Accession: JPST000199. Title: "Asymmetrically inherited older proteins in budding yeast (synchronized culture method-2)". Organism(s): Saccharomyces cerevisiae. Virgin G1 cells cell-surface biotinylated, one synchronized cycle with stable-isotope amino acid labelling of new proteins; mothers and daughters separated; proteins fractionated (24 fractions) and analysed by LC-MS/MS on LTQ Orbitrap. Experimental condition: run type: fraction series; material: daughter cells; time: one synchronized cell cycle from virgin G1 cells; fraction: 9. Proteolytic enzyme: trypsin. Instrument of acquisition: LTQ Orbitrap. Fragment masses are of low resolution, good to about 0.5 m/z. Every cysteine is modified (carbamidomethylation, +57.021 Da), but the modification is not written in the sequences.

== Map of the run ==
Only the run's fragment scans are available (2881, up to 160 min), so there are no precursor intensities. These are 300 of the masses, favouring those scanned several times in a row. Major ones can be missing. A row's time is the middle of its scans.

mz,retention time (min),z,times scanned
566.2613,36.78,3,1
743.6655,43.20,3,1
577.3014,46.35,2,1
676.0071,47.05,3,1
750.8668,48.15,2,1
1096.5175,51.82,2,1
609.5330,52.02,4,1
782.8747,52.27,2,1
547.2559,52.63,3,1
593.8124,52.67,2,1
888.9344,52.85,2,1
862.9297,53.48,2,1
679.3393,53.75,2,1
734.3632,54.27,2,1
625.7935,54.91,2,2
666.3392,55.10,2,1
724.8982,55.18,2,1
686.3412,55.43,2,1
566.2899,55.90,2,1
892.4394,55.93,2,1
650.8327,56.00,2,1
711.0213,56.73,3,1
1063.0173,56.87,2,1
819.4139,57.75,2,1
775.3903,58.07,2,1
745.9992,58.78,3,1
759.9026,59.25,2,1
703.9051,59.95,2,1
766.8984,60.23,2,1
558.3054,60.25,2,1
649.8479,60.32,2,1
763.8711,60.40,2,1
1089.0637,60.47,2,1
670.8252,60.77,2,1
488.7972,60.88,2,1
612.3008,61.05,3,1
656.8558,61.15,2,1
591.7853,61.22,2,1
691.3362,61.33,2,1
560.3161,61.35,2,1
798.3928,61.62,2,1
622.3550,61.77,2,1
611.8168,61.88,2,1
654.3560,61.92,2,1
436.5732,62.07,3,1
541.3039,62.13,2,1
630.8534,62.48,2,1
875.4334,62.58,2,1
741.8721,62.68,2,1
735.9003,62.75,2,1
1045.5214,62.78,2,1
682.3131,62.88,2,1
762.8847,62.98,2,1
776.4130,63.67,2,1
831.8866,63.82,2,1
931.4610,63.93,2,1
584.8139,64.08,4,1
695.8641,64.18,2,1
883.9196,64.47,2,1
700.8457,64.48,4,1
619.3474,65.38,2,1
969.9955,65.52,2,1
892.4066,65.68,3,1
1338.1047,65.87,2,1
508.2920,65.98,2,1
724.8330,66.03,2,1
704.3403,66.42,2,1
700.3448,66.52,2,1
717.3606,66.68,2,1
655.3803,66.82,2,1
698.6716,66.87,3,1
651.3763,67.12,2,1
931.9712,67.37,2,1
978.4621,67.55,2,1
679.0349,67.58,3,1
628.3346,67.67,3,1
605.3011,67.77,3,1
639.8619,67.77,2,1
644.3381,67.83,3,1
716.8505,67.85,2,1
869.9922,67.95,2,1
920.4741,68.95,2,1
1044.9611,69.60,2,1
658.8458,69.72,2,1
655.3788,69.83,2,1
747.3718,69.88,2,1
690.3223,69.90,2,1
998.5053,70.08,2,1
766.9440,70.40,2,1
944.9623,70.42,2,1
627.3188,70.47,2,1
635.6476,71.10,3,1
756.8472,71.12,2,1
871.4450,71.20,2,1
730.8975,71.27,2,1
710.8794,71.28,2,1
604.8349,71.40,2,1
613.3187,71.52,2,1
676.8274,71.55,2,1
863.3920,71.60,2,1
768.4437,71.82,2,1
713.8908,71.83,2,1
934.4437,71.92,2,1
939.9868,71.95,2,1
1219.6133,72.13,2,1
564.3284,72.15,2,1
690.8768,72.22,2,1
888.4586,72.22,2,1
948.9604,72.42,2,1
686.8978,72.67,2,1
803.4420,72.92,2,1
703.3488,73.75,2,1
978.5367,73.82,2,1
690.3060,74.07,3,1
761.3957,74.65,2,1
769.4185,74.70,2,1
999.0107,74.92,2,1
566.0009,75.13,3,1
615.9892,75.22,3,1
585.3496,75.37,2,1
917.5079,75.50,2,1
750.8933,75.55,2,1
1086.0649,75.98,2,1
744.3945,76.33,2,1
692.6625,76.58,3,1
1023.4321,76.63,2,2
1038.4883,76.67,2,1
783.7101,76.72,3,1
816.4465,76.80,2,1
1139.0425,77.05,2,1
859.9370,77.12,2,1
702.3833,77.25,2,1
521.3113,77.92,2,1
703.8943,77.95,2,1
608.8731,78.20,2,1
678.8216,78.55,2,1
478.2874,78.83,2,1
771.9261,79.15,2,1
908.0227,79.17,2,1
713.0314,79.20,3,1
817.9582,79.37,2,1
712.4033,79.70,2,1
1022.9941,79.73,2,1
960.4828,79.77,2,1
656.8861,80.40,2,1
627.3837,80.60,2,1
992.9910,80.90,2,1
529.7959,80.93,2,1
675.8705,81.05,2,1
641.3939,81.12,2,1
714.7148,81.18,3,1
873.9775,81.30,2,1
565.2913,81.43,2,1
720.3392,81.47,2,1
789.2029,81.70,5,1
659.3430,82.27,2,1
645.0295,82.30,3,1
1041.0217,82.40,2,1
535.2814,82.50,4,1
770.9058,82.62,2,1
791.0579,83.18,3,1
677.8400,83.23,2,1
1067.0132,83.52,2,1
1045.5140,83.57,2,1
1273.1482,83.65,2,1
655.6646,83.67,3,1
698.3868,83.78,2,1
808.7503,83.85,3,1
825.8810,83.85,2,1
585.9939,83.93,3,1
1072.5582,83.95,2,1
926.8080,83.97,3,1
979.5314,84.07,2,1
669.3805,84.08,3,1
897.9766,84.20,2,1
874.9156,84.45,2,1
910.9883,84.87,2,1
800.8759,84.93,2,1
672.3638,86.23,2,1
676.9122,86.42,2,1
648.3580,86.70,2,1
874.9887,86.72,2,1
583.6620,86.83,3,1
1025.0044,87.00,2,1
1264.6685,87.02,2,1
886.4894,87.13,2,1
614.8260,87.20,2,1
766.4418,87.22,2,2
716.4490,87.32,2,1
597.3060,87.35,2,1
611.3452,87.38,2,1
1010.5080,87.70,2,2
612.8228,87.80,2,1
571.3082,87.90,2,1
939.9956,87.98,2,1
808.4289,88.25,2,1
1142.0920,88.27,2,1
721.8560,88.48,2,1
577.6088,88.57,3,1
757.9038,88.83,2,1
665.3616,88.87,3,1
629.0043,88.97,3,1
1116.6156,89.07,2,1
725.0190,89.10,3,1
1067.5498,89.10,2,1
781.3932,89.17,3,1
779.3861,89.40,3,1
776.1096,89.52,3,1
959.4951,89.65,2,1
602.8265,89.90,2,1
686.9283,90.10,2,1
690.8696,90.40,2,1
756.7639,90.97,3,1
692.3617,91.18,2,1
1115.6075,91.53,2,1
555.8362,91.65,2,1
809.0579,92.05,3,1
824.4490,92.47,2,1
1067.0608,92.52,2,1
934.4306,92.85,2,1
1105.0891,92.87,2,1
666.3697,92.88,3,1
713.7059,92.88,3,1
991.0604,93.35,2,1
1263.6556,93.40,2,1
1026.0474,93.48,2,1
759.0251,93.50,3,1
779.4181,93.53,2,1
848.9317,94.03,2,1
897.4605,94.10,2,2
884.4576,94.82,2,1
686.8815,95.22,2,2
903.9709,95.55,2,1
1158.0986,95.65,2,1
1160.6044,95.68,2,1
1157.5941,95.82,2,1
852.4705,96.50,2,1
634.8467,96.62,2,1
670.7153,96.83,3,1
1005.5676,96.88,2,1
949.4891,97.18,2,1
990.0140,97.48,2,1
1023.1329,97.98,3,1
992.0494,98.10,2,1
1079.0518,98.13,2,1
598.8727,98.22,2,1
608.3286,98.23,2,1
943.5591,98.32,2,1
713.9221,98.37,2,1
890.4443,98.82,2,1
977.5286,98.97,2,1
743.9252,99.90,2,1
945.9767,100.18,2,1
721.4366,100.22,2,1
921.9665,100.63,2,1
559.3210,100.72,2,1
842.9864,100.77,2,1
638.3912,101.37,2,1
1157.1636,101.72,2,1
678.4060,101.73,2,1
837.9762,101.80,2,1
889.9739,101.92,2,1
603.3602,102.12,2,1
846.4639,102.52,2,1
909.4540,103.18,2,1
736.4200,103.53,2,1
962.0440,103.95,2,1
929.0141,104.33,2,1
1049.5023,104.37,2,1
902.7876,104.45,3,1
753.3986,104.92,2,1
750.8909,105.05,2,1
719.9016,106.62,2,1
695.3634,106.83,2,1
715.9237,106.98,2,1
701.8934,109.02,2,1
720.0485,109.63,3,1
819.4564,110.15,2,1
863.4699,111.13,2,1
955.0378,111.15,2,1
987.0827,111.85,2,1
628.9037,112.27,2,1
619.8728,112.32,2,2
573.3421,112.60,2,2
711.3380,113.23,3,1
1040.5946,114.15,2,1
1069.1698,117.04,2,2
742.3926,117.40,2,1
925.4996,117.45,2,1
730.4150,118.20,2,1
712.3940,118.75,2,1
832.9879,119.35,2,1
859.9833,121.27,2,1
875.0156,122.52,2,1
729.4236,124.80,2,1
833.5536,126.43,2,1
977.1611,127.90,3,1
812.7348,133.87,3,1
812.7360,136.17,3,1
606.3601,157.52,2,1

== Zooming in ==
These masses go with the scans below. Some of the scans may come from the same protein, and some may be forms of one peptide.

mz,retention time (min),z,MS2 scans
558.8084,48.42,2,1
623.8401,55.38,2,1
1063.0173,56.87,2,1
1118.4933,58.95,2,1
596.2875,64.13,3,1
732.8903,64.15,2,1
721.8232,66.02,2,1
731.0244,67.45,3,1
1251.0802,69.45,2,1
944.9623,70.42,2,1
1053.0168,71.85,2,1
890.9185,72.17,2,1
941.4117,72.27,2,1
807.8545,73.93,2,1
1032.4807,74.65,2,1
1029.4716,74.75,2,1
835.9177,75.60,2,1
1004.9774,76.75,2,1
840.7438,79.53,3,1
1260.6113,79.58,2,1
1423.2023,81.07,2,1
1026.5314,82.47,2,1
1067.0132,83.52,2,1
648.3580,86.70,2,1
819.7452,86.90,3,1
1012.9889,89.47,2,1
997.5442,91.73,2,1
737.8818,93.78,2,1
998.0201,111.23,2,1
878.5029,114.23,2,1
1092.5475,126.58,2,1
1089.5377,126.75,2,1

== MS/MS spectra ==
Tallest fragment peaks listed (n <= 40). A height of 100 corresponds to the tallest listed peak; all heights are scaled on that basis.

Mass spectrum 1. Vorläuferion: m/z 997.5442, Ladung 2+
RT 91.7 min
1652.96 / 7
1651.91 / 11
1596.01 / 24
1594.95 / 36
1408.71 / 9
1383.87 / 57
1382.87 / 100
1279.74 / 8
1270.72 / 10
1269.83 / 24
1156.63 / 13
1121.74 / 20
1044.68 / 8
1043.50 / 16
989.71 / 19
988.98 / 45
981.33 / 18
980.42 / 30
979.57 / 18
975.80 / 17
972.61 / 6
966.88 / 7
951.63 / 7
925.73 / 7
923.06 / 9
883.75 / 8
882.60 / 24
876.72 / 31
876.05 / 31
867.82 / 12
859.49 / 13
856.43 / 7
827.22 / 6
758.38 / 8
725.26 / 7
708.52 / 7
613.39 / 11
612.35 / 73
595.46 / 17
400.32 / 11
Peak assignments: 758.38 (y8), 859.49 (y9), 972.61 (y10), 1043.50 (y11), 1156.63 (y12), 1269.83 (y13), 1382.87 (y14), 1594.95 (y16), 876.05 (y17++), 400.32 (b3), 612.35 (b5), 725.26 (b6), 951.63 (b8), 1651.91 (b16), 708.52 (b6-NH3), 988.98 (parent-H2O++), 613.39 (b5 isotope), 1044.68 (y11 isotope), 1270.72 (y13 isotope), 1383.87 (y14 isotope), 1596.01 (y16 isotope), 1652.96 (b16 isotope)
Peptide call: NERPDIIIAITGGGMIPAR
Estimated confidence: 99%

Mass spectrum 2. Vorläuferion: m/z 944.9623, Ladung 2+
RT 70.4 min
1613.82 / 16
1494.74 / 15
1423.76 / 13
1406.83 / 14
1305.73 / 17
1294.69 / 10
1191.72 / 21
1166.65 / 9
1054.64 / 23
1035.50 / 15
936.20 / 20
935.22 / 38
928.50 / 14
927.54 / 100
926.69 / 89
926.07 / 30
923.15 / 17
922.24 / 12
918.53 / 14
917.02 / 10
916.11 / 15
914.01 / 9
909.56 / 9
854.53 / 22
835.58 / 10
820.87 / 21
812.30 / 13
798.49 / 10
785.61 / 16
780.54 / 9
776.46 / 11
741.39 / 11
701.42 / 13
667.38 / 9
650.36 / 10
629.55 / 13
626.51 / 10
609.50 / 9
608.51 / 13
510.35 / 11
Peak assignments: 854.53 (y7), 1054.64 (y9), 1191.72 (y10), 1305.73 (y11), 1406.83 (y12), 785.61 (y13++), 835.58 (b7), 1035.50 (b9), 1166.65 (b10), 1294.69 (b11), 1423.76 (b12), 1494.74 (b13), 776.46 (y13-H2O++), 918.53 (b8-H2O)
Peptide call: TFAYTNHTVMQEALEK[Label:13C(6)]
Estimated confidence: 99%

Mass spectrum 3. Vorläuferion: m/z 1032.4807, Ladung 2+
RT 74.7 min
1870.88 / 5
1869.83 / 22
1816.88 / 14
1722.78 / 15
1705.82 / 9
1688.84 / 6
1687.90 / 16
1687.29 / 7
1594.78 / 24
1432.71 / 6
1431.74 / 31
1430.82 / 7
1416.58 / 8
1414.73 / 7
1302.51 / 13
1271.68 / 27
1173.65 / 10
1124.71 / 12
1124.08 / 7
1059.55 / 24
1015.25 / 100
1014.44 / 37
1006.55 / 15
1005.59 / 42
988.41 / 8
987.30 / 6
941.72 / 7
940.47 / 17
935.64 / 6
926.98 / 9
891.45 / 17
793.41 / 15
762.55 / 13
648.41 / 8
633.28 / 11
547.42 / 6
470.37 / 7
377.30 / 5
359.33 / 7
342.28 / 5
Peak assignments: 1124.71 (y10), 1271.68 (y11), 1431.74 (y12), 1594.78 (y13), 1722.78 (y14), 1869.83 (y15), 935.64 (y15++), 342.28 (b3), 470.37 (b4), 633.28 (b5), 793.41 (b6), 940.47 (b7), 1414.73 (y12-NH3), 1705.82 (y14-NH3), 1432.71 (y12 isotope), 1870.88 (y15 isotope)
Peptide call: GHFQYCFLNENTGIETK[Label:13C(6)]
Estimated confidence: 90%

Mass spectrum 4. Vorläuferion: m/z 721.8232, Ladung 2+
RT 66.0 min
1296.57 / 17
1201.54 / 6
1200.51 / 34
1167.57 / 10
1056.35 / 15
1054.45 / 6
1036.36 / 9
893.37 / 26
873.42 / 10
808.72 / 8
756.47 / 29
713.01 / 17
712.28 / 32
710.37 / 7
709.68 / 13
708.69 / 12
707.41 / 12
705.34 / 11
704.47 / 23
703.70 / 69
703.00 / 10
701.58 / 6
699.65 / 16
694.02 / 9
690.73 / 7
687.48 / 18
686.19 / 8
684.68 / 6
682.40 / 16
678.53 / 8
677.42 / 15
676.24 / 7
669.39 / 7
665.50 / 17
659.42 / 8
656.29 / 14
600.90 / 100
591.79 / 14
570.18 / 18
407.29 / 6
Peak assignments: 407.29 (y3), 570.18 (y4), 756.47 (y5), 893.37 (y6), 1056.35 (y7), 1200.51 (y9), 600.90 (y9++), 665.50 (y10++), 687.48 (b6), 873.42 (b7), 1036.36 (b8), 1167.57 (b9), 1296.57 (b10), 669.39 (b6-H2O), 659.42 (a6), 713.01 (parent-H2O++), 1201.54 (y9 isotope)
Peptide call: LEGSYHWYMEK
Estimated confidence: 99%

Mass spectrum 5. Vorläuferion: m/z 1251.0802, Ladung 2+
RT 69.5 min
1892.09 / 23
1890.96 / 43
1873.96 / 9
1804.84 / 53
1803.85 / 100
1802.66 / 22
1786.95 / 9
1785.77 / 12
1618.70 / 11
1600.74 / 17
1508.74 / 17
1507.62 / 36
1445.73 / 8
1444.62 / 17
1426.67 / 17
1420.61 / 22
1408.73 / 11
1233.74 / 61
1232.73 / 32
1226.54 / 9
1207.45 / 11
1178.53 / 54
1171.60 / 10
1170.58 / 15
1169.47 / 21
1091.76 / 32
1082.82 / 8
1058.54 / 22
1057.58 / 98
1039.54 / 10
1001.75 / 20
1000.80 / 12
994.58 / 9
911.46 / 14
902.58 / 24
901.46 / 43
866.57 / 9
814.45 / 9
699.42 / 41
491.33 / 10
Peak assignments: 491.33 (y5), 699.42 (y7), 814.45 (y8), 901.46 (y9), 1057.58 (y11), 1420.61 (y14), 1507.62 (y15), 1803.85 (y18), 1890.96 (y19), 1091.76 (y21++), 866.57 (b8), 994.58 (b9), 1444.62 (b13), 1600.74 (b15), 1802.66 (b17), 1873.96 (b18), 1039.54 (y11-H2O), 1618.70 (y16-NH3), 1226.54 (b11-H2O), 1426.67 (b13-H2O), 1785.77 (b17-NH3 or y18-H2O), 1058.54 (y11 isotope), 1445.73 (b13 isotope), 1508.74 (y15 isotope), 1804.84 (y18 isotope), 1892.09 (y19 isotope)
Peptide call: YGVYQSPAQSYSIGVSDAHAASDK
Estimated confidence: 99%

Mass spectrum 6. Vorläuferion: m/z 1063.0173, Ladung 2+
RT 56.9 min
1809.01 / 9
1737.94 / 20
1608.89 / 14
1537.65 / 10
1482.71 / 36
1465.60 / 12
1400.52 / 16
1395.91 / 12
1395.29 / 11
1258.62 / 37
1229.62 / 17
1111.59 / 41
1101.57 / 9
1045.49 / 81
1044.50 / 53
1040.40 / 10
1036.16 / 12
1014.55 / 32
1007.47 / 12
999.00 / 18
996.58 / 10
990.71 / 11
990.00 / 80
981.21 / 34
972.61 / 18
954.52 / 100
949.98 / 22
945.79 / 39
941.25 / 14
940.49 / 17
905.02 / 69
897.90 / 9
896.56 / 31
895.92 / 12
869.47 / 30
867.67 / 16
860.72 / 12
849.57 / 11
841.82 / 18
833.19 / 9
Peak assignments: 896.56 (y9), 1111.59 (y11), 1258.62 (y12), 1395.91 (y13), 1482.71 (y14), 841.82 (y16++), 949.98 (y18++), 867.67 (b8), 1014.55 (b9), 1101.57 (b10), 1229.62 (b11), 1400.52 (b13), 1537.65 (b14), 1608.89 (b15), 1737.94 (b16), 869.47 (b16++), 1809.01 (b17), 905.02 (b17++), 954.52 (b18++), 990.00 (b19++), 1007.47 (y10-NH3), 833.19 (y16-H2O++), 849.57 (b8-H2O), 996.58 (b9-H2O)
Peptide call: LISEAESHFSQGNHAEAVAK
Estimated confidence: 99%

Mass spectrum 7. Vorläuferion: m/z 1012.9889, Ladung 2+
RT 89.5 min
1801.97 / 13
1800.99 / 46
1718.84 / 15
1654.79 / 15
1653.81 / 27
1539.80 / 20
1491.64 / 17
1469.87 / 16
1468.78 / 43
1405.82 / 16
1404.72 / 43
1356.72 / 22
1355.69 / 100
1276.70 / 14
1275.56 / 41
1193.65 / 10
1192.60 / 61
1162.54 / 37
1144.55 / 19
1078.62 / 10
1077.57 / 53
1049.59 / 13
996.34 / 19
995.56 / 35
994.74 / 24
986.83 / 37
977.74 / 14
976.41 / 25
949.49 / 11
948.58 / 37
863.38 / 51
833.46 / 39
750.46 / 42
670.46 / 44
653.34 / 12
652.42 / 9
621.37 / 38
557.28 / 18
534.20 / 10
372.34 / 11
Peak assignments: 534.20 (y4), 621.37 (y5), 750.46 (y6), 863.38 (y7), 976.41 (y8), 1077.57 (y9), 1192.60 (y10), 1355.69 (y11), 1468.78 (y12), 1539.80 (y13), 1653.81 (y14), 1800.99 (y15), 372.34 (b3), 557.28 (b5), 670.46 (b6), 833.46 (b7), 948.58 (b8), 1049.59 (b9), 1162.54 (b10), 1275.56 (b11), 1404.72 (b12), 1491.64 (b13), 1718.84 (b15), 652.42 (b6-H2O), 653.34 (b6-NH3), 1144.55 (b10-H2O), 949.49 (b8 isotope), 1078.62 (y9 isotope), 1193.65 (y10 isotope), 1276.70 (b11 isotope), 1356.72 (y11 isotope), 1405.82 (b12 isotope), 1469.87 (y12 isotope), 1654.79 (y14 isotope), 1801.97 (y15 isotope)
Peptide call: SHFNALYDTLLESNLCK
Estimated confidence: 99%

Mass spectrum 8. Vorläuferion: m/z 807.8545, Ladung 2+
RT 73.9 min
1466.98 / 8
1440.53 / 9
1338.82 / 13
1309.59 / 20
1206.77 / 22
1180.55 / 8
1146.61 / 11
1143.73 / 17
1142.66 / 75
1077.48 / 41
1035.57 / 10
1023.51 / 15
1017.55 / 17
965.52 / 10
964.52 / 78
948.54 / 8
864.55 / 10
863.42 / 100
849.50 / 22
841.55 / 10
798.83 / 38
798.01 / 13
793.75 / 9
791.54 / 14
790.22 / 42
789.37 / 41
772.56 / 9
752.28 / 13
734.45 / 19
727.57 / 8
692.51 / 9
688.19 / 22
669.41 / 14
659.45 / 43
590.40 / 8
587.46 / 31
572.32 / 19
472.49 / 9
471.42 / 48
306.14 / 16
Peak assignments: 306.14 (y2), 572.32 (y4), 659.45 (y5), 863.42 (y7), 964.52 (y8), 1077.48 (y9), 1206.77 (y10), 669.41 (y11++), 752.28 (b7), 1180.55 (b11), 1309.59 (b12), 1440.53 (b13), 789.37 (y6-NH3), 734.45 (b7-H2O), 791.54 (b8-H2O), 798.83 (parent-H2O++), 864.55 (y7 isotope), 965.52 (y8 isotope)
Peptide call: GGYMELTGFSHEMR
Estimated confidence: 99%

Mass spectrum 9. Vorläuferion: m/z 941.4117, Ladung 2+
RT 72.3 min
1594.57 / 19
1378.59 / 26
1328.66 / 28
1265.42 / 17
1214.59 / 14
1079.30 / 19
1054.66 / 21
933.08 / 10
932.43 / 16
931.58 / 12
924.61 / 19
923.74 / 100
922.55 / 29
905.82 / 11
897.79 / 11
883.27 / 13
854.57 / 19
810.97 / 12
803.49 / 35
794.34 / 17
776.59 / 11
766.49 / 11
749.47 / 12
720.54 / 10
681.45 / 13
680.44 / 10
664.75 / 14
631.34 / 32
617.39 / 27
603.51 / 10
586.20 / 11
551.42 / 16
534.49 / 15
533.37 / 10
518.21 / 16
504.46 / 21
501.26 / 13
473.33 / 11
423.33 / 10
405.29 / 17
Peak assignments: 504.46 (y4), 617.39 (y5), 803.49 (y6), 1054.66 (y8), 1214.59 (y9), 1328.66 (y10), 664.75 (y10++), 810.97 (y12++), 1079.30 (b9), 1265.42 (b10), 1378.59 (b11), 1594.57 (b13), 922.55 (y7-H2O), 720.54 (y11-H2O++), 854.57 (y13++ or b14++), 932.43 (parent-H2O++)
Peptide call: SSSYENCNHWLSELR
Estimated confidence: 99%

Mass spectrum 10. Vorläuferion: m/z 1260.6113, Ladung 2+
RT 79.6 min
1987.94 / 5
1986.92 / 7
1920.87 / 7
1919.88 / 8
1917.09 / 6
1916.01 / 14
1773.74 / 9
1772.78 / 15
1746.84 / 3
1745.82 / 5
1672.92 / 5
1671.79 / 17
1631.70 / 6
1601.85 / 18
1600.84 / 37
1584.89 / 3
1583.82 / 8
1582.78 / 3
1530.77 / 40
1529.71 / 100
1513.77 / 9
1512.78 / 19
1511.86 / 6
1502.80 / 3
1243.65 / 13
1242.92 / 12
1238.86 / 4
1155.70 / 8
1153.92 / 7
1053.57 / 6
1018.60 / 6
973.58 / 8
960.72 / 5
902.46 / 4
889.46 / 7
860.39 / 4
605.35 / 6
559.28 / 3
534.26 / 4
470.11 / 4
Peak assignments: 534.26 (y4), 605.35 (y5), 889.46 (y8), 1018.60 (y9), 1155.70 (y10), 1529.71 (y13), 1600.84 (y14), 1671.79 (y15), 1772.78 (y16), 1919.88 (y17), 960.72 (y17++), 1053.57 (y19++), 1502.80 (b14), 1631.70 (b15), 1745.82 (b16), 1916.01 (b18), 1986.92 (b19), 1511.86 (y13-H2O), 1512.78 (y13-NH3), 1582.78 (y14-H2O), 1583.82 (y14-NH3), 902.46 (b9-H2O), 973.58 (b10-H2O), 1513.77 (y13-NH3 isotope), 1530.77 (y13 isotope), 1584.89 (y14-NH3 isotope), 1601.85 (y14 isotope), 1672.92 (y15 isotope), 1746.84 (b16 isotope), 1773.74 (y16 isotope), 1917.09 (b18 isotope), 1920.87 (y17 isotope), 1987.94 (b19 isotope)
Peptide call: ITAESVFTAAPYNHENGIACINK
Estimated confidence: 99%

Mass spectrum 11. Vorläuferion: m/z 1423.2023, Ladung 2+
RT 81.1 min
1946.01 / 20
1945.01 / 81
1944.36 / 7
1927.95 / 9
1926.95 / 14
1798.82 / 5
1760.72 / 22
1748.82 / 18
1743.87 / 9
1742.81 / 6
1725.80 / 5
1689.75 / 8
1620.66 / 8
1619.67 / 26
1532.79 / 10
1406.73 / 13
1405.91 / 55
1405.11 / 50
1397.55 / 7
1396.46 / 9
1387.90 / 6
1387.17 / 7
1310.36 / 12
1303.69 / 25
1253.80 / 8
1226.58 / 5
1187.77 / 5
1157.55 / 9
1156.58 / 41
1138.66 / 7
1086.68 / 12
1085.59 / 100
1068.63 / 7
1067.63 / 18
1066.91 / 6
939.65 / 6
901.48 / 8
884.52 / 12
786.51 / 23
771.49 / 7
Peak assignments: 786.51 (y7), 1085.59 (y10), 1156.58 (y11), 1303.69 (y12), 1532.79 (y14), 1619.67 (y15), 1748.82 (y16), 1945.01 (y18), 1253.80 (y23++), 1310.36 (y24++), 1226.58 (b11), 1689.75 (b15), 1067.63 (y10-H2O), 1138.66 (y11-H2O), 1187.77 (y22-H2O++), 771.49 (b7-NH3), 884.52 (b8-NH3), 1742.81 (b16-H2O), 1743.87 (b16-NH3), 1926.95 (b18-H2O or y18-H2O), 1068.63 (y10-H2O isotope), 1086.68 (y10 isotope), 1157.55 (y11 isotope), 1620.66 (y15 isotope), 1946.01 (y18 isotope)
Peptide call: IILNSSCLPVESTQFAPSDSNSHTLK
Estimated confidence: 90%

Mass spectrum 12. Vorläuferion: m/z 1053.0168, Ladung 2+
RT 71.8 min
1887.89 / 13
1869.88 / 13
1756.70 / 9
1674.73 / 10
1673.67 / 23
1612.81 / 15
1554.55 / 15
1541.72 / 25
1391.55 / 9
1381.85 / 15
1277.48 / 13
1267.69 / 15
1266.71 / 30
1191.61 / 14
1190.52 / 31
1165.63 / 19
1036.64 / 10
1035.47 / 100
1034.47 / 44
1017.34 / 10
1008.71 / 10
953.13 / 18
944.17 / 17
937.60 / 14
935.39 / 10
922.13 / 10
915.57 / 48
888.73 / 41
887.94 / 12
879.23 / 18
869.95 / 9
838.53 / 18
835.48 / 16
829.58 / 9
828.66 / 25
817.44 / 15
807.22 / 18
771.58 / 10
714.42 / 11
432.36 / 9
Peak assignments: 714.42 (y6), 828.66 (y7), 915.57 (y8), 1165.63 (y10), 1266.71 (y11), 1381.85 (y12), 1541.72 (y13), 771.58 (y13++), 1612.81 (y14), 807.22 (y14++), 888.73 (y15++), 953.13 (y16++), 1190.52 (b10), 1277.48 (b11), 1391.55 (b12), 1554.55 (b13), 1887.89 (y16-NH3), 944.17 (y16-H2O++), 1035.47 (b9-H2O), 829.58 (y7 isotope), 1036.64 (b9-H2O isotope), 1191.61 (b10 isotope), 1267.69 (y11 isotope)
Peptide call: VTEYACDTIHSNYLTIAK[Label:13C(6)]
Estimated confidence: 99%

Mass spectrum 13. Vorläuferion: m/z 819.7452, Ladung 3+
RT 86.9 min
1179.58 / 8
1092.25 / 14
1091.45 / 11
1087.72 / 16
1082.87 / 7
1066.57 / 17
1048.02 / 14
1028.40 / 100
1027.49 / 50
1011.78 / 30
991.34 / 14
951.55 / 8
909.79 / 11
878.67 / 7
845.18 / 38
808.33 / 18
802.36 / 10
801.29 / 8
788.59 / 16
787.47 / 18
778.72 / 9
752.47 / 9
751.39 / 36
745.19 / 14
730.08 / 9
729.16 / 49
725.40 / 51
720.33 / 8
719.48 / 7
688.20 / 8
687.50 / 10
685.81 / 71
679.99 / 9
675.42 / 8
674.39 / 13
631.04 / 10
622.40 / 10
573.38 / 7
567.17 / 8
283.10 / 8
Peak assignments: 622.40 (y5), 751.39 (y6), 951.55 (y8), 1066.57 (y9), 1179.58 (y10), 845.18 (y15++), 1011.78 (y18++), 1091.45 (y19++), 1092.25 (b19++), 787.47 (y14-H2O++), 631.04 (b11-H2O++), 687.50 (b12-H2O++), 991.34 (b17-H2O++ or b17-NH3++), 752.47 (y6 isotope)
Peptide call: QFCPVHPGNIQIDSIEYIAQK
Estimated confidence: 90%

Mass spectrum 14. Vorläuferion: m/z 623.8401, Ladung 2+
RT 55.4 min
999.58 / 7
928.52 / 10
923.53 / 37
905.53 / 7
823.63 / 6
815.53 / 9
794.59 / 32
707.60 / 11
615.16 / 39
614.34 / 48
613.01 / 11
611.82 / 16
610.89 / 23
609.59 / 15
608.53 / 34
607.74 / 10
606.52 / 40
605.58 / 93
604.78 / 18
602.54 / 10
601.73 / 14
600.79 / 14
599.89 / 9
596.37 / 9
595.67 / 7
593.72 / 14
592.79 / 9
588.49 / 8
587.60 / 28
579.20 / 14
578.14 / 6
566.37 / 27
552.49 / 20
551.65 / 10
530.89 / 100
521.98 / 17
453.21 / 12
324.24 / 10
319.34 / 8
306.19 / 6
Peak assignments: 608.53 (y6), 707.60 (y7), 794.59 (y8), 923.53 (y9), 530.89 (y10++), 566.37 (y11++), 324.24 (b3), 453.21 (b4), 306.19 (b3-H2O), 614.34 (parent-H2O++), 609.59 (y6 isotope)
Peptide call: DAHESVGLIATK[Label:13C(6)]
Estimated confidence: 99%

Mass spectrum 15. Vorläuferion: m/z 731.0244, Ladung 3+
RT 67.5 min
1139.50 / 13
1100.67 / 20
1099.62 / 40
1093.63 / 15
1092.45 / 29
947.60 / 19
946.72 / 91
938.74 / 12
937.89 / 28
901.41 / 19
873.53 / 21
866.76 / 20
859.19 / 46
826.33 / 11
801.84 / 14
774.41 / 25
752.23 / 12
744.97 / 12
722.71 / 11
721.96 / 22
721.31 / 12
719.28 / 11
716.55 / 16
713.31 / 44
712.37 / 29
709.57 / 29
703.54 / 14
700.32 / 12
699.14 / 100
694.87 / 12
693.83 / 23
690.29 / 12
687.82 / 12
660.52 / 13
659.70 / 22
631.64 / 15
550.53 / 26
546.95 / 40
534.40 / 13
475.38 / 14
Peak assignments: 475.38 (y4), 703.54 (y6), 774.41 (y7), 873.53 (y8), 1099.62 (y10), 550.53 (y10++), 752.23 (y13++), 866.76 (y15++), 946.72 (y16++), 631.64 (y16+++), 826.33 (b6), 1092.45 (b8), 546.95 (b8++), 659.70 (b10++), 709.57 (b11++), 744.97 (b12++), 859.19 (b14++), 1093.63 (b8 isotope), 1100.67 (y10 isotope)
Peptide call: LWCTQHHEPEVALDQSLK
Estimated confidence: 99%

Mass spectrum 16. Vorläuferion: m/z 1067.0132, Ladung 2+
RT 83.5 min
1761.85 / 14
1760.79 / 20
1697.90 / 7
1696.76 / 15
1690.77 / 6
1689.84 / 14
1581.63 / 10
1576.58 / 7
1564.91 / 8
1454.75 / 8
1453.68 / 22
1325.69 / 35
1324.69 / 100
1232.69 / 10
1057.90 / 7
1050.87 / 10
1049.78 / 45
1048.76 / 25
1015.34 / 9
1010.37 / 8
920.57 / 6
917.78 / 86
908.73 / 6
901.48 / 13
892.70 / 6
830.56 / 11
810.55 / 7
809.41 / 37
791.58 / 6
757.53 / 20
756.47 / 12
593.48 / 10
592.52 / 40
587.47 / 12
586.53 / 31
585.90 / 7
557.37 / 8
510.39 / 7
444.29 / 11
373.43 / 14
Peak assignments: 373.43 (y3), 444.29 (y4), 557.37 (y5), 830.56 (y7), 901.48 (y8), 1324.69 (y11), 1453.68 (y12), 1581.63 (y13), 1696.76 (y14), 917.78 (y15++), 1010.37 (y16++), 809.41 (b6), 1232.69 (b9), 1576.58 (b12), 1689.84 (b13), 1760.79 (b14), 1564.91 (y13-NH3), 908.73 (y15-H2O++), 920.57 (b15-H2O++), 1057.90 (parent-H2O++), 810.55 (b6 isotope), 1325.69 (y11 isotope), 1454.75 (y12 isotope), 1690.77 (b13 isotope), 1697.90 (y14 isotope), 1761.85 (b14 isotope)
Peptide call: LWHDQEPYYACILAPTR
Estimated confidence: 99%

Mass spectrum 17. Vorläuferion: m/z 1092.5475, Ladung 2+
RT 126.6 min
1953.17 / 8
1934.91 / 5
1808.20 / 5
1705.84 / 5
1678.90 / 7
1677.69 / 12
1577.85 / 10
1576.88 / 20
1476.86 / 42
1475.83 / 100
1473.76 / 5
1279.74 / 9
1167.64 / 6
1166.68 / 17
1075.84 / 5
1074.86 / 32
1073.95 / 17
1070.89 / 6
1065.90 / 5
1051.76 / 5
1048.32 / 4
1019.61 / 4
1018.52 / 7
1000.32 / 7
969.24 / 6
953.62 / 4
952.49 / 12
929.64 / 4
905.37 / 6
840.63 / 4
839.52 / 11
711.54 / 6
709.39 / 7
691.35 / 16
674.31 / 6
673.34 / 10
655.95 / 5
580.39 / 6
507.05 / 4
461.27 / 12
Peak assignments: 580.39 (y5), 711.54 (y6), 839.52 (y7), 952.49 (y8), 1051.76 (y9), 1166.68 (y10), 1279.74 (y11), 1475.83 (y13), 1576.88 (y14), 969.24 (y17++), 709.39 (b6), 905.37 (b8), 1018.52 (b9), 1473.76 (b13), 691.35 (b6-H2O), 840.63 (y7 isotope), 953.62 (y8 isotope), 1019.61 (b9 isotope), 1167.64 (y10 isotope), 1476.86 (y13 isotope), 1577.85 (y14 isotope)
Peptide call: SCQMTTPVIDVIQMLTQGR[Label:13C(6)]
Estimated confidence: 99%

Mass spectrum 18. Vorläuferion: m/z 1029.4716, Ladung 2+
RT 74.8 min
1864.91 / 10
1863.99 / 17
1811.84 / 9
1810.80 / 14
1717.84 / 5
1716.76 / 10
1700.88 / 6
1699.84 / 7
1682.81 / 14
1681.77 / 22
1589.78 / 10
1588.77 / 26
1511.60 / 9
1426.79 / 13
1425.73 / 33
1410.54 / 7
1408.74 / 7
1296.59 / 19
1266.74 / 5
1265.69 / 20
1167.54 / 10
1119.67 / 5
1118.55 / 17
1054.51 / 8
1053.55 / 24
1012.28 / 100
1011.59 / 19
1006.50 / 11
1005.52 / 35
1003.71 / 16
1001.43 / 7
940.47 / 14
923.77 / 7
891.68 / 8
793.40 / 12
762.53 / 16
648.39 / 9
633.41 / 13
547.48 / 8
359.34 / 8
Compared with scan 3, this peptide measures about 6.02 Da lighter. Shared peaks include scan 3's b6 and b7. Shifted by that mass: scan 3's y10 to 1118.55, y11 to 1265.69, y12 to 1425.73, y13 to 1588.77, y14 to 1716.76.
Peak assignments: 547.48 (y5), 648.39 (y6), 762.53 (y7), 891.68 (y8), 1005.52 (y9), 1118.55 (y10), 1265.69 (y11), 1425.73 (y12), 1588.77 (y13), 1716.76 (y14), 1863.99 (y15), 1001.43 (y16++), 793.40 (b6), 940.47 (b7), 1053.55 (b8), 1167.54 (b9), 1296.59 (b10), 1410.54 (b11), 1511.60 (b12), 1681.77 (b14), 1810.80 (b15), 359.34 (y3-H2O), 1408.74 (y12-NH3), 1699.84 (y14-NH3), 633.41 (b5 or y11++), 1006.50 (y9 isotope), 1054.51 (b8 isotope), 1119.67 (y10 isotope), 1266.74 (y11 isotope), 1426.79 (y12 isotope), 1589.78 (y13 isotope), 1682.81 (b14 isotope), 1700.88 (y14-NH3 isotope), 1717.84 (y14 isotope), 1811.84 (b15 isotope), 1864.91 (y15 isotope)
Peptide call: GHFQYCFLNENTGIETK
Estimated confidence: 99%

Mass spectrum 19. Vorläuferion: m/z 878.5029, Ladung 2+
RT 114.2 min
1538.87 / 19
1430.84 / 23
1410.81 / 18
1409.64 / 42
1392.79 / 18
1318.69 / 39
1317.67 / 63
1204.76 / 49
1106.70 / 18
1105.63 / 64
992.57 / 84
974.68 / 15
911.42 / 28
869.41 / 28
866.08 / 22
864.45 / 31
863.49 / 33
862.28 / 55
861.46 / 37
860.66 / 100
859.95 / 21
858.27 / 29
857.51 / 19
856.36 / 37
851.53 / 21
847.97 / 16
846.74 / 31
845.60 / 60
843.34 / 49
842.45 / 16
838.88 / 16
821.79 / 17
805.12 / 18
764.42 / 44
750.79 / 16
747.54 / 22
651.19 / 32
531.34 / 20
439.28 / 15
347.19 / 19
Peak assignments: 347.19 (y3), 531.34 (y5), 845.60 (y8), 992.57 (y9), 1105.63 (y10), 1204.76 (y11), 1317.67 (y12), 1430.84 (y13), 821.79 (y15++), 439.28 (b4), 651.19 (b6), 764.42 (b7), 911.42 (b8), 1409.64 (b13), 1538.87 (b14), 747.54 (b7-NH3), 1392.79 (b13-NH3), 869.41 (parent-H2O++), 846.74 (y8 isotope), 1106.70 (y10 isotope), 1318.69 (y12 isotope), 1410.81 (b13 isotope)
Peptide call: NPNIIVLFNTVALEAK
Estimated confidence: 99%

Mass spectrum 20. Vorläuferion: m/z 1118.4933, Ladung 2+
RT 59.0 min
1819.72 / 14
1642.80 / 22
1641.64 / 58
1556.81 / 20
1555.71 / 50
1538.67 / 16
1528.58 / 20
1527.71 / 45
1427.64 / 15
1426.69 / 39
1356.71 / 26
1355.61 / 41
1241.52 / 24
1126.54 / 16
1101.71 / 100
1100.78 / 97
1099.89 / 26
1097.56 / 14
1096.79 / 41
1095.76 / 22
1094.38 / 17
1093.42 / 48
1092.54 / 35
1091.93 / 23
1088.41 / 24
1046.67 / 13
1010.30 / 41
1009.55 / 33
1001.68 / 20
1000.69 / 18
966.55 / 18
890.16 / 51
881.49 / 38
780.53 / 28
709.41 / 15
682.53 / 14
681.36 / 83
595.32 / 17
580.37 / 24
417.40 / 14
Peak assignments: 417.40 (y3), 580.37 (y4), 681.36 (y5), 780.53 (y6), 966.55 (y7), 1126.54 (y8), 1241.52 (y9), 1355.61 (y10), 1426.69 (y11), 1527.71 (y12), 1641.64 (y13), 890.16 (y14++), 595.32 (b5), 709.41 (b6), 881.49 (b8), 1555.71 (b13), 1819.72 (b15), 1009.55 (y16-H2O++), 1092.54 (b10-H2O), 1538.67 (b13-NH3), 682.53 (y5 isotope), 1356.71 (y10 isotope), 1427.64 (y11 isotope), 1528.58 (y12 isotope), 1556.81 (b13 isotope), 1642.80 (y13 isotope)
Peptide call: TVQEHNTANDCWVTYQNR
Estimated confidence: 99%

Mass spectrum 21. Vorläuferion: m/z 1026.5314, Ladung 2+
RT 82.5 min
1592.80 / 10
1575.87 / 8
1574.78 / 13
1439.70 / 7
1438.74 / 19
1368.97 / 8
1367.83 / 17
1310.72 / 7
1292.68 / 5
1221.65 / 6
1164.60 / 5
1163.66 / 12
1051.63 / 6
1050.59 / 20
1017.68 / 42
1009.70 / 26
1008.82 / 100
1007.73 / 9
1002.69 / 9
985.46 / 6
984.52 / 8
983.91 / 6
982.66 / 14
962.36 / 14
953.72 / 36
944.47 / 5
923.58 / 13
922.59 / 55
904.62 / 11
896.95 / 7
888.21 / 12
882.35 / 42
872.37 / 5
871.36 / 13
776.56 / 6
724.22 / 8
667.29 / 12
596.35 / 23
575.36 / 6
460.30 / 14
Peak assignments: 460.30 (y4), 575.36 (y5), 922.59 (y8), 1050.59 (y9), 1163.66 (y10), 1310.72 (y11), 1367.83 (y12), 1438.74 (y13), 776.56 (y14++), 882.35 (y16++), 962.36 (y17++), 1592.80 (b14), 896.95 (b16++), 953.72 (b17++), 1292.68 (y11-H2O), 596.35 (b5-H2O), 667.29 (b6-H2O), 724.22 (b7-H2O), 871.36 (b8-H2O), 984.52 (b9-H2O), 1574.78 (b14-H2O), 1017.68 (parent-H2O++), 923.58 (y8 isotope), 1051.63 (y9 isotope), 1164.60 (y10 isotope), 1368.97 (y12 isotope), 1439.70 (y13 isotope), 1575.87 (b14-H2O isotope)
Peptide call: ECPNIAGFIKPHIDEALK
Estimated confidence: 99%

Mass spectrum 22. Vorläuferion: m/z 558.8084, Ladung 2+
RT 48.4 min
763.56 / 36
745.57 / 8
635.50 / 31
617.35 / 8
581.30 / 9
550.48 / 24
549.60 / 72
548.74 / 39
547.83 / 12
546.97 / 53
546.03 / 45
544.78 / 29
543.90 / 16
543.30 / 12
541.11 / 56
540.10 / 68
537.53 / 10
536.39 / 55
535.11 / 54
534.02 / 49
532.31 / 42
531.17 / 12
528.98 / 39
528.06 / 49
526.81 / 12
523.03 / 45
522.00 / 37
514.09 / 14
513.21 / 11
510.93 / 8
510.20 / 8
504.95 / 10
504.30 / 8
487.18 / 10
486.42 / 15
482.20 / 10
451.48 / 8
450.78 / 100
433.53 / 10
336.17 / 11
Peak assignments: 536.39 (y4), 635.50 (y5), 763.56 (y6), 450.78 (y7++), 482.20 (b4), 581.30 (b5), 617.35 (y5-H2O), 745.57 (y6-H2O), 336.17 (b3-H2O), 549.60 (parent-H2O++), 537.53 (y4 isotope)
Peptide call: SEHQVELIR[Label:13C(6)]
Estimated confidence: 98%

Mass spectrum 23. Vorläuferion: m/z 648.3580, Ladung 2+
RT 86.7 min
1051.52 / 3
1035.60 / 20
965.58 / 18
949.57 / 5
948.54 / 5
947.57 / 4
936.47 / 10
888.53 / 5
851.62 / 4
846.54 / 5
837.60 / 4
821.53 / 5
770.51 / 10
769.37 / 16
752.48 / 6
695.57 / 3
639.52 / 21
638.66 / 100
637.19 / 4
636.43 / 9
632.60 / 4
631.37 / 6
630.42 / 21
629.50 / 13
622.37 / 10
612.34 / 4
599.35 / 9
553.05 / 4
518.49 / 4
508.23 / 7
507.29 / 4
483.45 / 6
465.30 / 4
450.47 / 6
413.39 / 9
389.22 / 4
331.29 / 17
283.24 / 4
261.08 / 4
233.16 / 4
Peak assignments: 450.47 (y4), 636.43 (y5), 821.53 (y7), 936.47 (y8), 1035.60 (y9), 518.49 (y9++), 261.08 (b2), 846.54 (b7), 233.16 (a2)
Peptide call: FIVDGQWLPSK[Label:13C(6)]
Estimated confidence: 99%

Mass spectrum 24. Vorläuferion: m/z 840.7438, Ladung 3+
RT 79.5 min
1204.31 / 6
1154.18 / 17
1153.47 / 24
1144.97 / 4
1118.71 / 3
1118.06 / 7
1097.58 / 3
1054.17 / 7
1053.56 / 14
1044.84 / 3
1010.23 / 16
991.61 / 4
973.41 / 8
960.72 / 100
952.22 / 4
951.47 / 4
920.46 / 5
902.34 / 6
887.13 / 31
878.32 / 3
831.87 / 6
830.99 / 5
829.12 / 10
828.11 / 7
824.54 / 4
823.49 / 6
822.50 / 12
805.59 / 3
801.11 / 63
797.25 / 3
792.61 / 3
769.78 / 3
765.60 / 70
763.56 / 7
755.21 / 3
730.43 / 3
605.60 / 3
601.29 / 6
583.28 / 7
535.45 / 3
Peak assignments: 765.60 (y13++), 801.11 (y14++), 887.13 (y16++), 960.72 (y17++), 1010.23 (y18++), 1053.56 (y19++), 1118.06 (y20++), 1153.47 (y21++), 1204.31 (y22++), 601.29 (b6), 920.46 (b9), 991.61 (b10), 583.28 (b6-H2O), 730.43 (b7-H2O), 973.41 (b10-H2O)
Peptide call: ITAESVFTAAPYNHENGIACINK
Estimated confidence: 99%

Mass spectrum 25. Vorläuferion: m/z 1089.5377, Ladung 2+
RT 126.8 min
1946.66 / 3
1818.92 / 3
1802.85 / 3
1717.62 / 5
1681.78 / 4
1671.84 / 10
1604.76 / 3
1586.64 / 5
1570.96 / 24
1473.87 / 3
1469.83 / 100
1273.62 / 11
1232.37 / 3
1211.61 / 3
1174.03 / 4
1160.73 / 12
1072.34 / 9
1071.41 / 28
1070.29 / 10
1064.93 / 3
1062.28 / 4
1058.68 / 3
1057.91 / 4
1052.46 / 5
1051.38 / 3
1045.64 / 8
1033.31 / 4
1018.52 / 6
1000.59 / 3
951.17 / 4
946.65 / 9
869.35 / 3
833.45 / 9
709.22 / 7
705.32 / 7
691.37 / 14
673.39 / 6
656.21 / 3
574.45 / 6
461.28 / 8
Against scan 17, the neutral mass is about 6.02 Da lighter. Shared peaks include scan 17's b6, b9 and b13. Shifted by that mass: scan 17's y5 to 574.45, y6 to 705.32, y7 to 833.45, y8 to 946.65, y9 to 1045.64.
Peak assignments: 461.28 (y4), 574.45 (y5), 705.32 (y6), 833.45 (y7), 946.65 (y8), 1045.64 (y9), 1160.73 (y10), 1273.62 (y11), 1469.83 (y13), 1570.96 (y14), 1671.84 (y15), 1802.85 (y16), 709.22 (b6), 1018.52 (b9), 1232.37 (b11), 1473.87 (b13), 1604.76 (b14), 1717.62 (b15), 1818.92 (b16), 691.37 (b6-H2O), 1000.59 (b9-H2O), 1586.64 (b14-H2O)
Peptide call: SCQMTTPVIDVIQMLTQGR
Estimated confidence: 99%

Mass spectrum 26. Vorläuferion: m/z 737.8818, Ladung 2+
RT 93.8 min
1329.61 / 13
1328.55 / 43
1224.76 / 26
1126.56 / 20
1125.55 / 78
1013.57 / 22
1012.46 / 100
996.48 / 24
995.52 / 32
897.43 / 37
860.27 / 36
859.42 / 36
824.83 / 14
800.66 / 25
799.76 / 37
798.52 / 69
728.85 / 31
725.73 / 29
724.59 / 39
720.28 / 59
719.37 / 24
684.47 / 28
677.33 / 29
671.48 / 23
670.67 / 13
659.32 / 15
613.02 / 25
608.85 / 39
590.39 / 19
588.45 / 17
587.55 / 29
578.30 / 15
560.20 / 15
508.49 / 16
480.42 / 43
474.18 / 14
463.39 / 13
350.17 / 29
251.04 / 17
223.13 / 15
Peak assignments: 480.42 (y4), 684.47 (y6), 798.52 (y7), 897.43 (y8), 1012.46 (y9), 1125.55 (y10), 1224.76 (y11), 613.02 (y11++), 251.04 (b2), 350.17 (b3), 463.39 (b4), 578.30 (b5), 677.33 (b6), 995.52 (b9), 1328.55 (b12), 560.20 (b5-H2O), 659.32 (b6-H2O), 223.13 (a2), 728.85 (parent-H2O++), 996.48 (b9 isotope), 1013.57 (y9 isotope), 1126.56 (y10 isotope), 1329.61 (b12 isotope)
Peptide call: SYVIDVNGFSFVK
Estimated confidence: 99%

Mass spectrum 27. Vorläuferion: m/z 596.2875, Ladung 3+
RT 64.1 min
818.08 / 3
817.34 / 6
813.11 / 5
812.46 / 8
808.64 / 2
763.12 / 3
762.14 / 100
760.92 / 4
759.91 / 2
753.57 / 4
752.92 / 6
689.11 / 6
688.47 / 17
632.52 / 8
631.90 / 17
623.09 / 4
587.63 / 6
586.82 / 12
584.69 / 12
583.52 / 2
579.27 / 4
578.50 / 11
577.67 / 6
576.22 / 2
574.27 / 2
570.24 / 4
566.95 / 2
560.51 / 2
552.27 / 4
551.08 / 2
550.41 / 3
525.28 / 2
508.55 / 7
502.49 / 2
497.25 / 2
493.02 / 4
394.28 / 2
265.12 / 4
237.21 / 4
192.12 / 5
Peak assignments: 560.51 (y4), 493.02 (y8++), 550.41 (y9++), 631.90 (y10++), 762.14 (y12++), 812.46 (y13++), 265.12 (b2), 525.28 (b4), 237.21 (a2), 688.47 (y11++ or b5)
Peptide call: YTFIYDHEGTELHR[Label:13C(6)]
Estimated confidence: 85%

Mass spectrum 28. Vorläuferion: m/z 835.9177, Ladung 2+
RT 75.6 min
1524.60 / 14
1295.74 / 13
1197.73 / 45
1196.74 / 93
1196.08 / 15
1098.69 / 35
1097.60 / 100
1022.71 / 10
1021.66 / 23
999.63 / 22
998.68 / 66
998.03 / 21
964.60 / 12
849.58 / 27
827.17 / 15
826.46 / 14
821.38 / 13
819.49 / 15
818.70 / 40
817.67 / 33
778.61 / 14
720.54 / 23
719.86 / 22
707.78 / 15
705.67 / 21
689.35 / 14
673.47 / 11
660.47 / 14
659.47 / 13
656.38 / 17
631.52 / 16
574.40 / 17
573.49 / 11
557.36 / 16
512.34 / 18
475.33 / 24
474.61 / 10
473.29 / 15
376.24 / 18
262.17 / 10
Peak assignments: 720.54 (y6), 998.68 (y8), 1097.60 (y9), 1196.74 (y10), 1295.74 (y11), 705.67 (y12++), 262.17 (b2), 376.24 (b3), 475.33 (b4), 574.40 (b5), 673.47 (b6), 573.49 (y5-H2O), 557.36 (b5-NH3), 656.38 (b6-NH3), 827.17 (parent-H2O++), 999.63 (y8 isotope), 1098.69 (y9 isotope), 1197.73 (y10 isotope)
Peptide call: NFNVVVYDEGHMLK[Label:13C(6)]
Estimated confidence: 99%

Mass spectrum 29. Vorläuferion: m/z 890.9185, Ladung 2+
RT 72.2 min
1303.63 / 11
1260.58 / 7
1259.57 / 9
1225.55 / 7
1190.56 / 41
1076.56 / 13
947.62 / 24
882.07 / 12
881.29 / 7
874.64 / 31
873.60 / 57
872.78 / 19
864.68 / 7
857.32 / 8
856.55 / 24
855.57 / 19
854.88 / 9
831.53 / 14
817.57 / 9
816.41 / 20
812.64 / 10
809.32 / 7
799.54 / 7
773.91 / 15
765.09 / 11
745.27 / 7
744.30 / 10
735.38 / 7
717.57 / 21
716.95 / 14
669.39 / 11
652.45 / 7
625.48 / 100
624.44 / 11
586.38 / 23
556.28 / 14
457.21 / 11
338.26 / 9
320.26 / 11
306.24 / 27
Peak assignments: 556.28 (y5), 669.39 (y6), 816.41 (y7), 947.62 (y8), 1076.56 (y9), 1190.56 (y10), 1303.63 (y11), 716.95 (y12++), 773.91 (y13++), 1225.55 (b10), 799.54 (y7-NH3), 765.09 (y13-H2O++), 882.07 (parent-H2O++), 817.57 (y7 isotope)
Peptide call: YANEINEMFINHTGK
Estimated confidence: 99%

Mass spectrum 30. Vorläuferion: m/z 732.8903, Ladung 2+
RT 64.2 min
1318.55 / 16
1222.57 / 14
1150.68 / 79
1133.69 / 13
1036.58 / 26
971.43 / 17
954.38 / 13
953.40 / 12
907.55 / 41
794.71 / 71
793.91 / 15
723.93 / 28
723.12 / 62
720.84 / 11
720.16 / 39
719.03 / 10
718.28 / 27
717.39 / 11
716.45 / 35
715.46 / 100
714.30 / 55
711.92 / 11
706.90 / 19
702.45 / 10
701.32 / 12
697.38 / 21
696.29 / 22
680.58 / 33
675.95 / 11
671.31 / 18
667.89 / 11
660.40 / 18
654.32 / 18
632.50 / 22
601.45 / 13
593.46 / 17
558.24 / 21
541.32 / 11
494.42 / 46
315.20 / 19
Peak assignments: 494.42 (y4), 593.46 (y5), 680.58 (y6), 794.71 (y7), 907.55 (y8), 1036.58 (y9), 1150.68 (y10), 632.50 (y11++), 675.95 (y12++), 315.20 (b3), 558.24 (b5), 671.31 (b6), 971.43 (b9), 1133.69 (y10-NH3), 541.32 (b5-NH3), 654.32 (b6-NH3), 953.40 (b9-H2O), 954.38 (b9-NH3)
Peptide call: NSINEINSVNNLK[Label:13C(6)]
Estimated confidence: 99%

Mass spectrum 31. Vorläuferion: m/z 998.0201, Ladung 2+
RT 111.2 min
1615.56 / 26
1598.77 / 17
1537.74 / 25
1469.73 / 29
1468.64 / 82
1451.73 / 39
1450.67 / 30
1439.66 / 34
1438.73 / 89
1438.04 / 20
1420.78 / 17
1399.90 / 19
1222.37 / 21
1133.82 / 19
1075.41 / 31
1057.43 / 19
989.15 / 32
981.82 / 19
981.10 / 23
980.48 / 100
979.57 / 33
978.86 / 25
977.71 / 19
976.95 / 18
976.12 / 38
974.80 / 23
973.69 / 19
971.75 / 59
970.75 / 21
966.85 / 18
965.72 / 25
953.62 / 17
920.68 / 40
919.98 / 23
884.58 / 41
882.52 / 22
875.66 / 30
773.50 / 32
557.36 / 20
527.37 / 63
Peak assignments: 527.37 (y4), 773.50 (y6), 920.68 (y7), 1133.82 (y9), 1438.73 (y12), 1537.74 (y13), 884.58 (y15++), 557.36 (b5), 1075.41 (b10), 1222.37 (b11), 1468.64 (b13), 1615.56 (b14), 1420.78 (y12-H2O), 875.66 (y15-H2O++), 1057.43 (b10-H2O), 1450.67 (b13-H2O), 1598.77 (b14-NH3), 989.15 (parent-H2O++), 1439.66 (y12 isotope), 1469.73 (b13 isotope)
Peptide call: NITEVGTM[Oxidation]NVFFVFLNK[Label:13C(6)]
Estimated confidence: 99%

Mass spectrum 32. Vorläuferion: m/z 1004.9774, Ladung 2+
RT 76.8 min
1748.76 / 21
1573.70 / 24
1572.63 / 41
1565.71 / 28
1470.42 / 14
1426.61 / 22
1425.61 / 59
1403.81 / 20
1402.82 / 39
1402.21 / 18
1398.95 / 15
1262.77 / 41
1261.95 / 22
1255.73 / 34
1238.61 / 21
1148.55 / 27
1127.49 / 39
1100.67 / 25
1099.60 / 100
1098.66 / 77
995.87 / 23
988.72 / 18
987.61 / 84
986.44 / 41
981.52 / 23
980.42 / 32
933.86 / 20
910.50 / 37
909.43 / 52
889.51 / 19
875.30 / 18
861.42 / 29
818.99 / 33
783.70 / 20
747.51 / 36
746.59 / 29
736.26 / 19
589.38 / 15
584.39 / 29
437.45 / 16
Peak assignments: 437.45 (y4), 584.39 (y5), 747.51 (y6), 861.42 (y7), 1127.49 (y9), 1255.73 (y10), 1402.82 (y11), 1565.71 (y12), 783.70 (y12++), 818.99 (y13++), 933.86 (y15++), 1148.55 (b10), 1262.77 (b11), 1425.61 (b12), 1572.63 (b13), 1238.61 (y10-NH3), 1748.76 (y14-NH3), 589.38 (b6-H2O), 736.26 (b7-H2O), 995.87 (parent-H2O++), 1403.81 (y11 isotope), 1426.61 (b12 isotope), 1573.70 (b13 isotope)
Peptide call: AATEAYFQEHNYFGLNK[Label:13C(6)]
Estimated confidence: 99%

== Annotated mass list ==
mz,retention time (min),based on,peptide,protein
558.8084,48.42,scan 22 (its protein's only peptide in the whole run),SEHQVELIR[Label:13C(6)],BMH2 (rests on one peptide)
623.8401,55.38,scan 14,DAHESVGLIATK[Label:13C(6)],QRI1
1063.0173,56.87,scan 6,LISEAESHFSQGNHAEAVAK,RNQ1
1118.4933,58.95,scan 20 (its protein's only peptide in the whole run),TVQEHNTANDCWVTYQNR,SCS7 (rests on one peptide)
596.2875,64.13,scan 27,YTFIYDHEGTELHR[Label:13C(6)],UTP7
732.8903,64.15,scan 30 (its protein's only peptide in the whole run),NSINEINSVNNLK[Label:13C(6)],SLM4 (rests on one peptide)
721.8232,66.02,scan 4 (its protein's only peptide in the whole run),LEGSYHWYMEK,SDH4 (rests on one peptide)
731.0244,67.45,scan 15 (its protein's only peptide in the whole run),LWCTQHHEPEVALDQSLK,GCY1 (rests on one peptide)
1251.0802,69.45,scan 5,YGVYQSPAQSYSIGVSDAHAASDK,EIS1
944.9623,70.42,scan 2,TFAYTNHTVMQEALEK[Label:13C(6)],GPH1
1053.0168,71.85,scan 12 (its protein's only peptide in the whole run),VTEYACDTIHSNYLTIAK[Label:13C(6)],UBP14 (rests on one peptide)
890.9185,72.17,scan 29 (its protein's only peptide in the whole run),YANEINEMFINHTGK,SPT6 (rests on one peptide)
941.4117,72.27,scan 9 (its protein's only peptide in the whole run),SSSYENCNHWLSELR,YPT31 (rests on one peptide)
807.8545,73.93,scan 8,GGYMELTGFSHEMR,ALT1
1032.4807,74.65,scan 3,GHFQYCFLNENTGIETK[Label:13C(6)],EMP24
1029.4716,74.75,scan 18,GHFQYCFLNENTGIETK,EMP24
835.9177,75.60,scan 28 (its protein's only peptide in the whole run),NFNVVVYDEGHMLK[Label:13C(6)],FUN30 (rests on one peptide)
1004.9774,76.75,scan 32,AATEAYFQEHNYFGLNK[Label:13C(6)],QRI1
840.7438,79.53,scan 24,ITAESVFTAAPYNHENGIACINK,CHC1
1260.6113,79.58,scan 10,ITAESVFTAAPYNHENGIACINK,CHC1
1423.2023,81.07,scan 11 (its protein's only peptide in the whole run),IILNSSCLPVESTQFAPSDSNSHTLK,SEC21 (rests on one peptide)
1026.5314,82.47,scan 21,ECPNIAGFIKPHIDEALK,RTN1
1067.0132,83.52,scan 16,LWHDQEPYYACILAPTR,RRP3
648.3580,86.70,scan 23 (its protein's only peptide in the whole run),FIVDGQWLPSK[Label:13C(6)],MDG1 (rests on one peptide)
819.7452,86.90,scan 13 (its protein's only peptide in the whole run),QFCPVHPGNIQIDSIEYIAQK,FLC1 (rests on one peptide)
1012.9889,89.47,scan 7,SHFNALYDTLLESNLCK,RPN6
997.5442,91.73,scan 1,NERPDIIIAITGGGMIPAR,XPT1
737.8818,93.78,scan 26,SYVIDVNGFSFVK,VIP1
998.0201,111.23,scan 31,NITEVGTM[Oxidation]NVFFVFLNK[Label:13C(6)],BAT1
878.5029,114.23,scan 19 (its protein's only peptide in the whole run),NPNIIVLFNTVALEAK,TRR2 (rests on one peptide)
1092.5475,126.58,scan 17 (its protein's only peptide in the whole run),SCQMTTPVIDVIQMLTQGR[Label:13C(6)],SNF4 (rests on one peptide)
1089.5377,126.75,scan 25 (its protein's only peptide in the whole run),SCQMTTPVIDVIQMLTQGR,SNF4 (rests on one peptide)

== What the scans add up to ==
- Scans 14 and 32: 2 peptides of UDP-N-acetylglucosamine pyrophosphorylase (QRI1, P43123). These scans cover residues 170-186 and 283-294 of its 477 residues.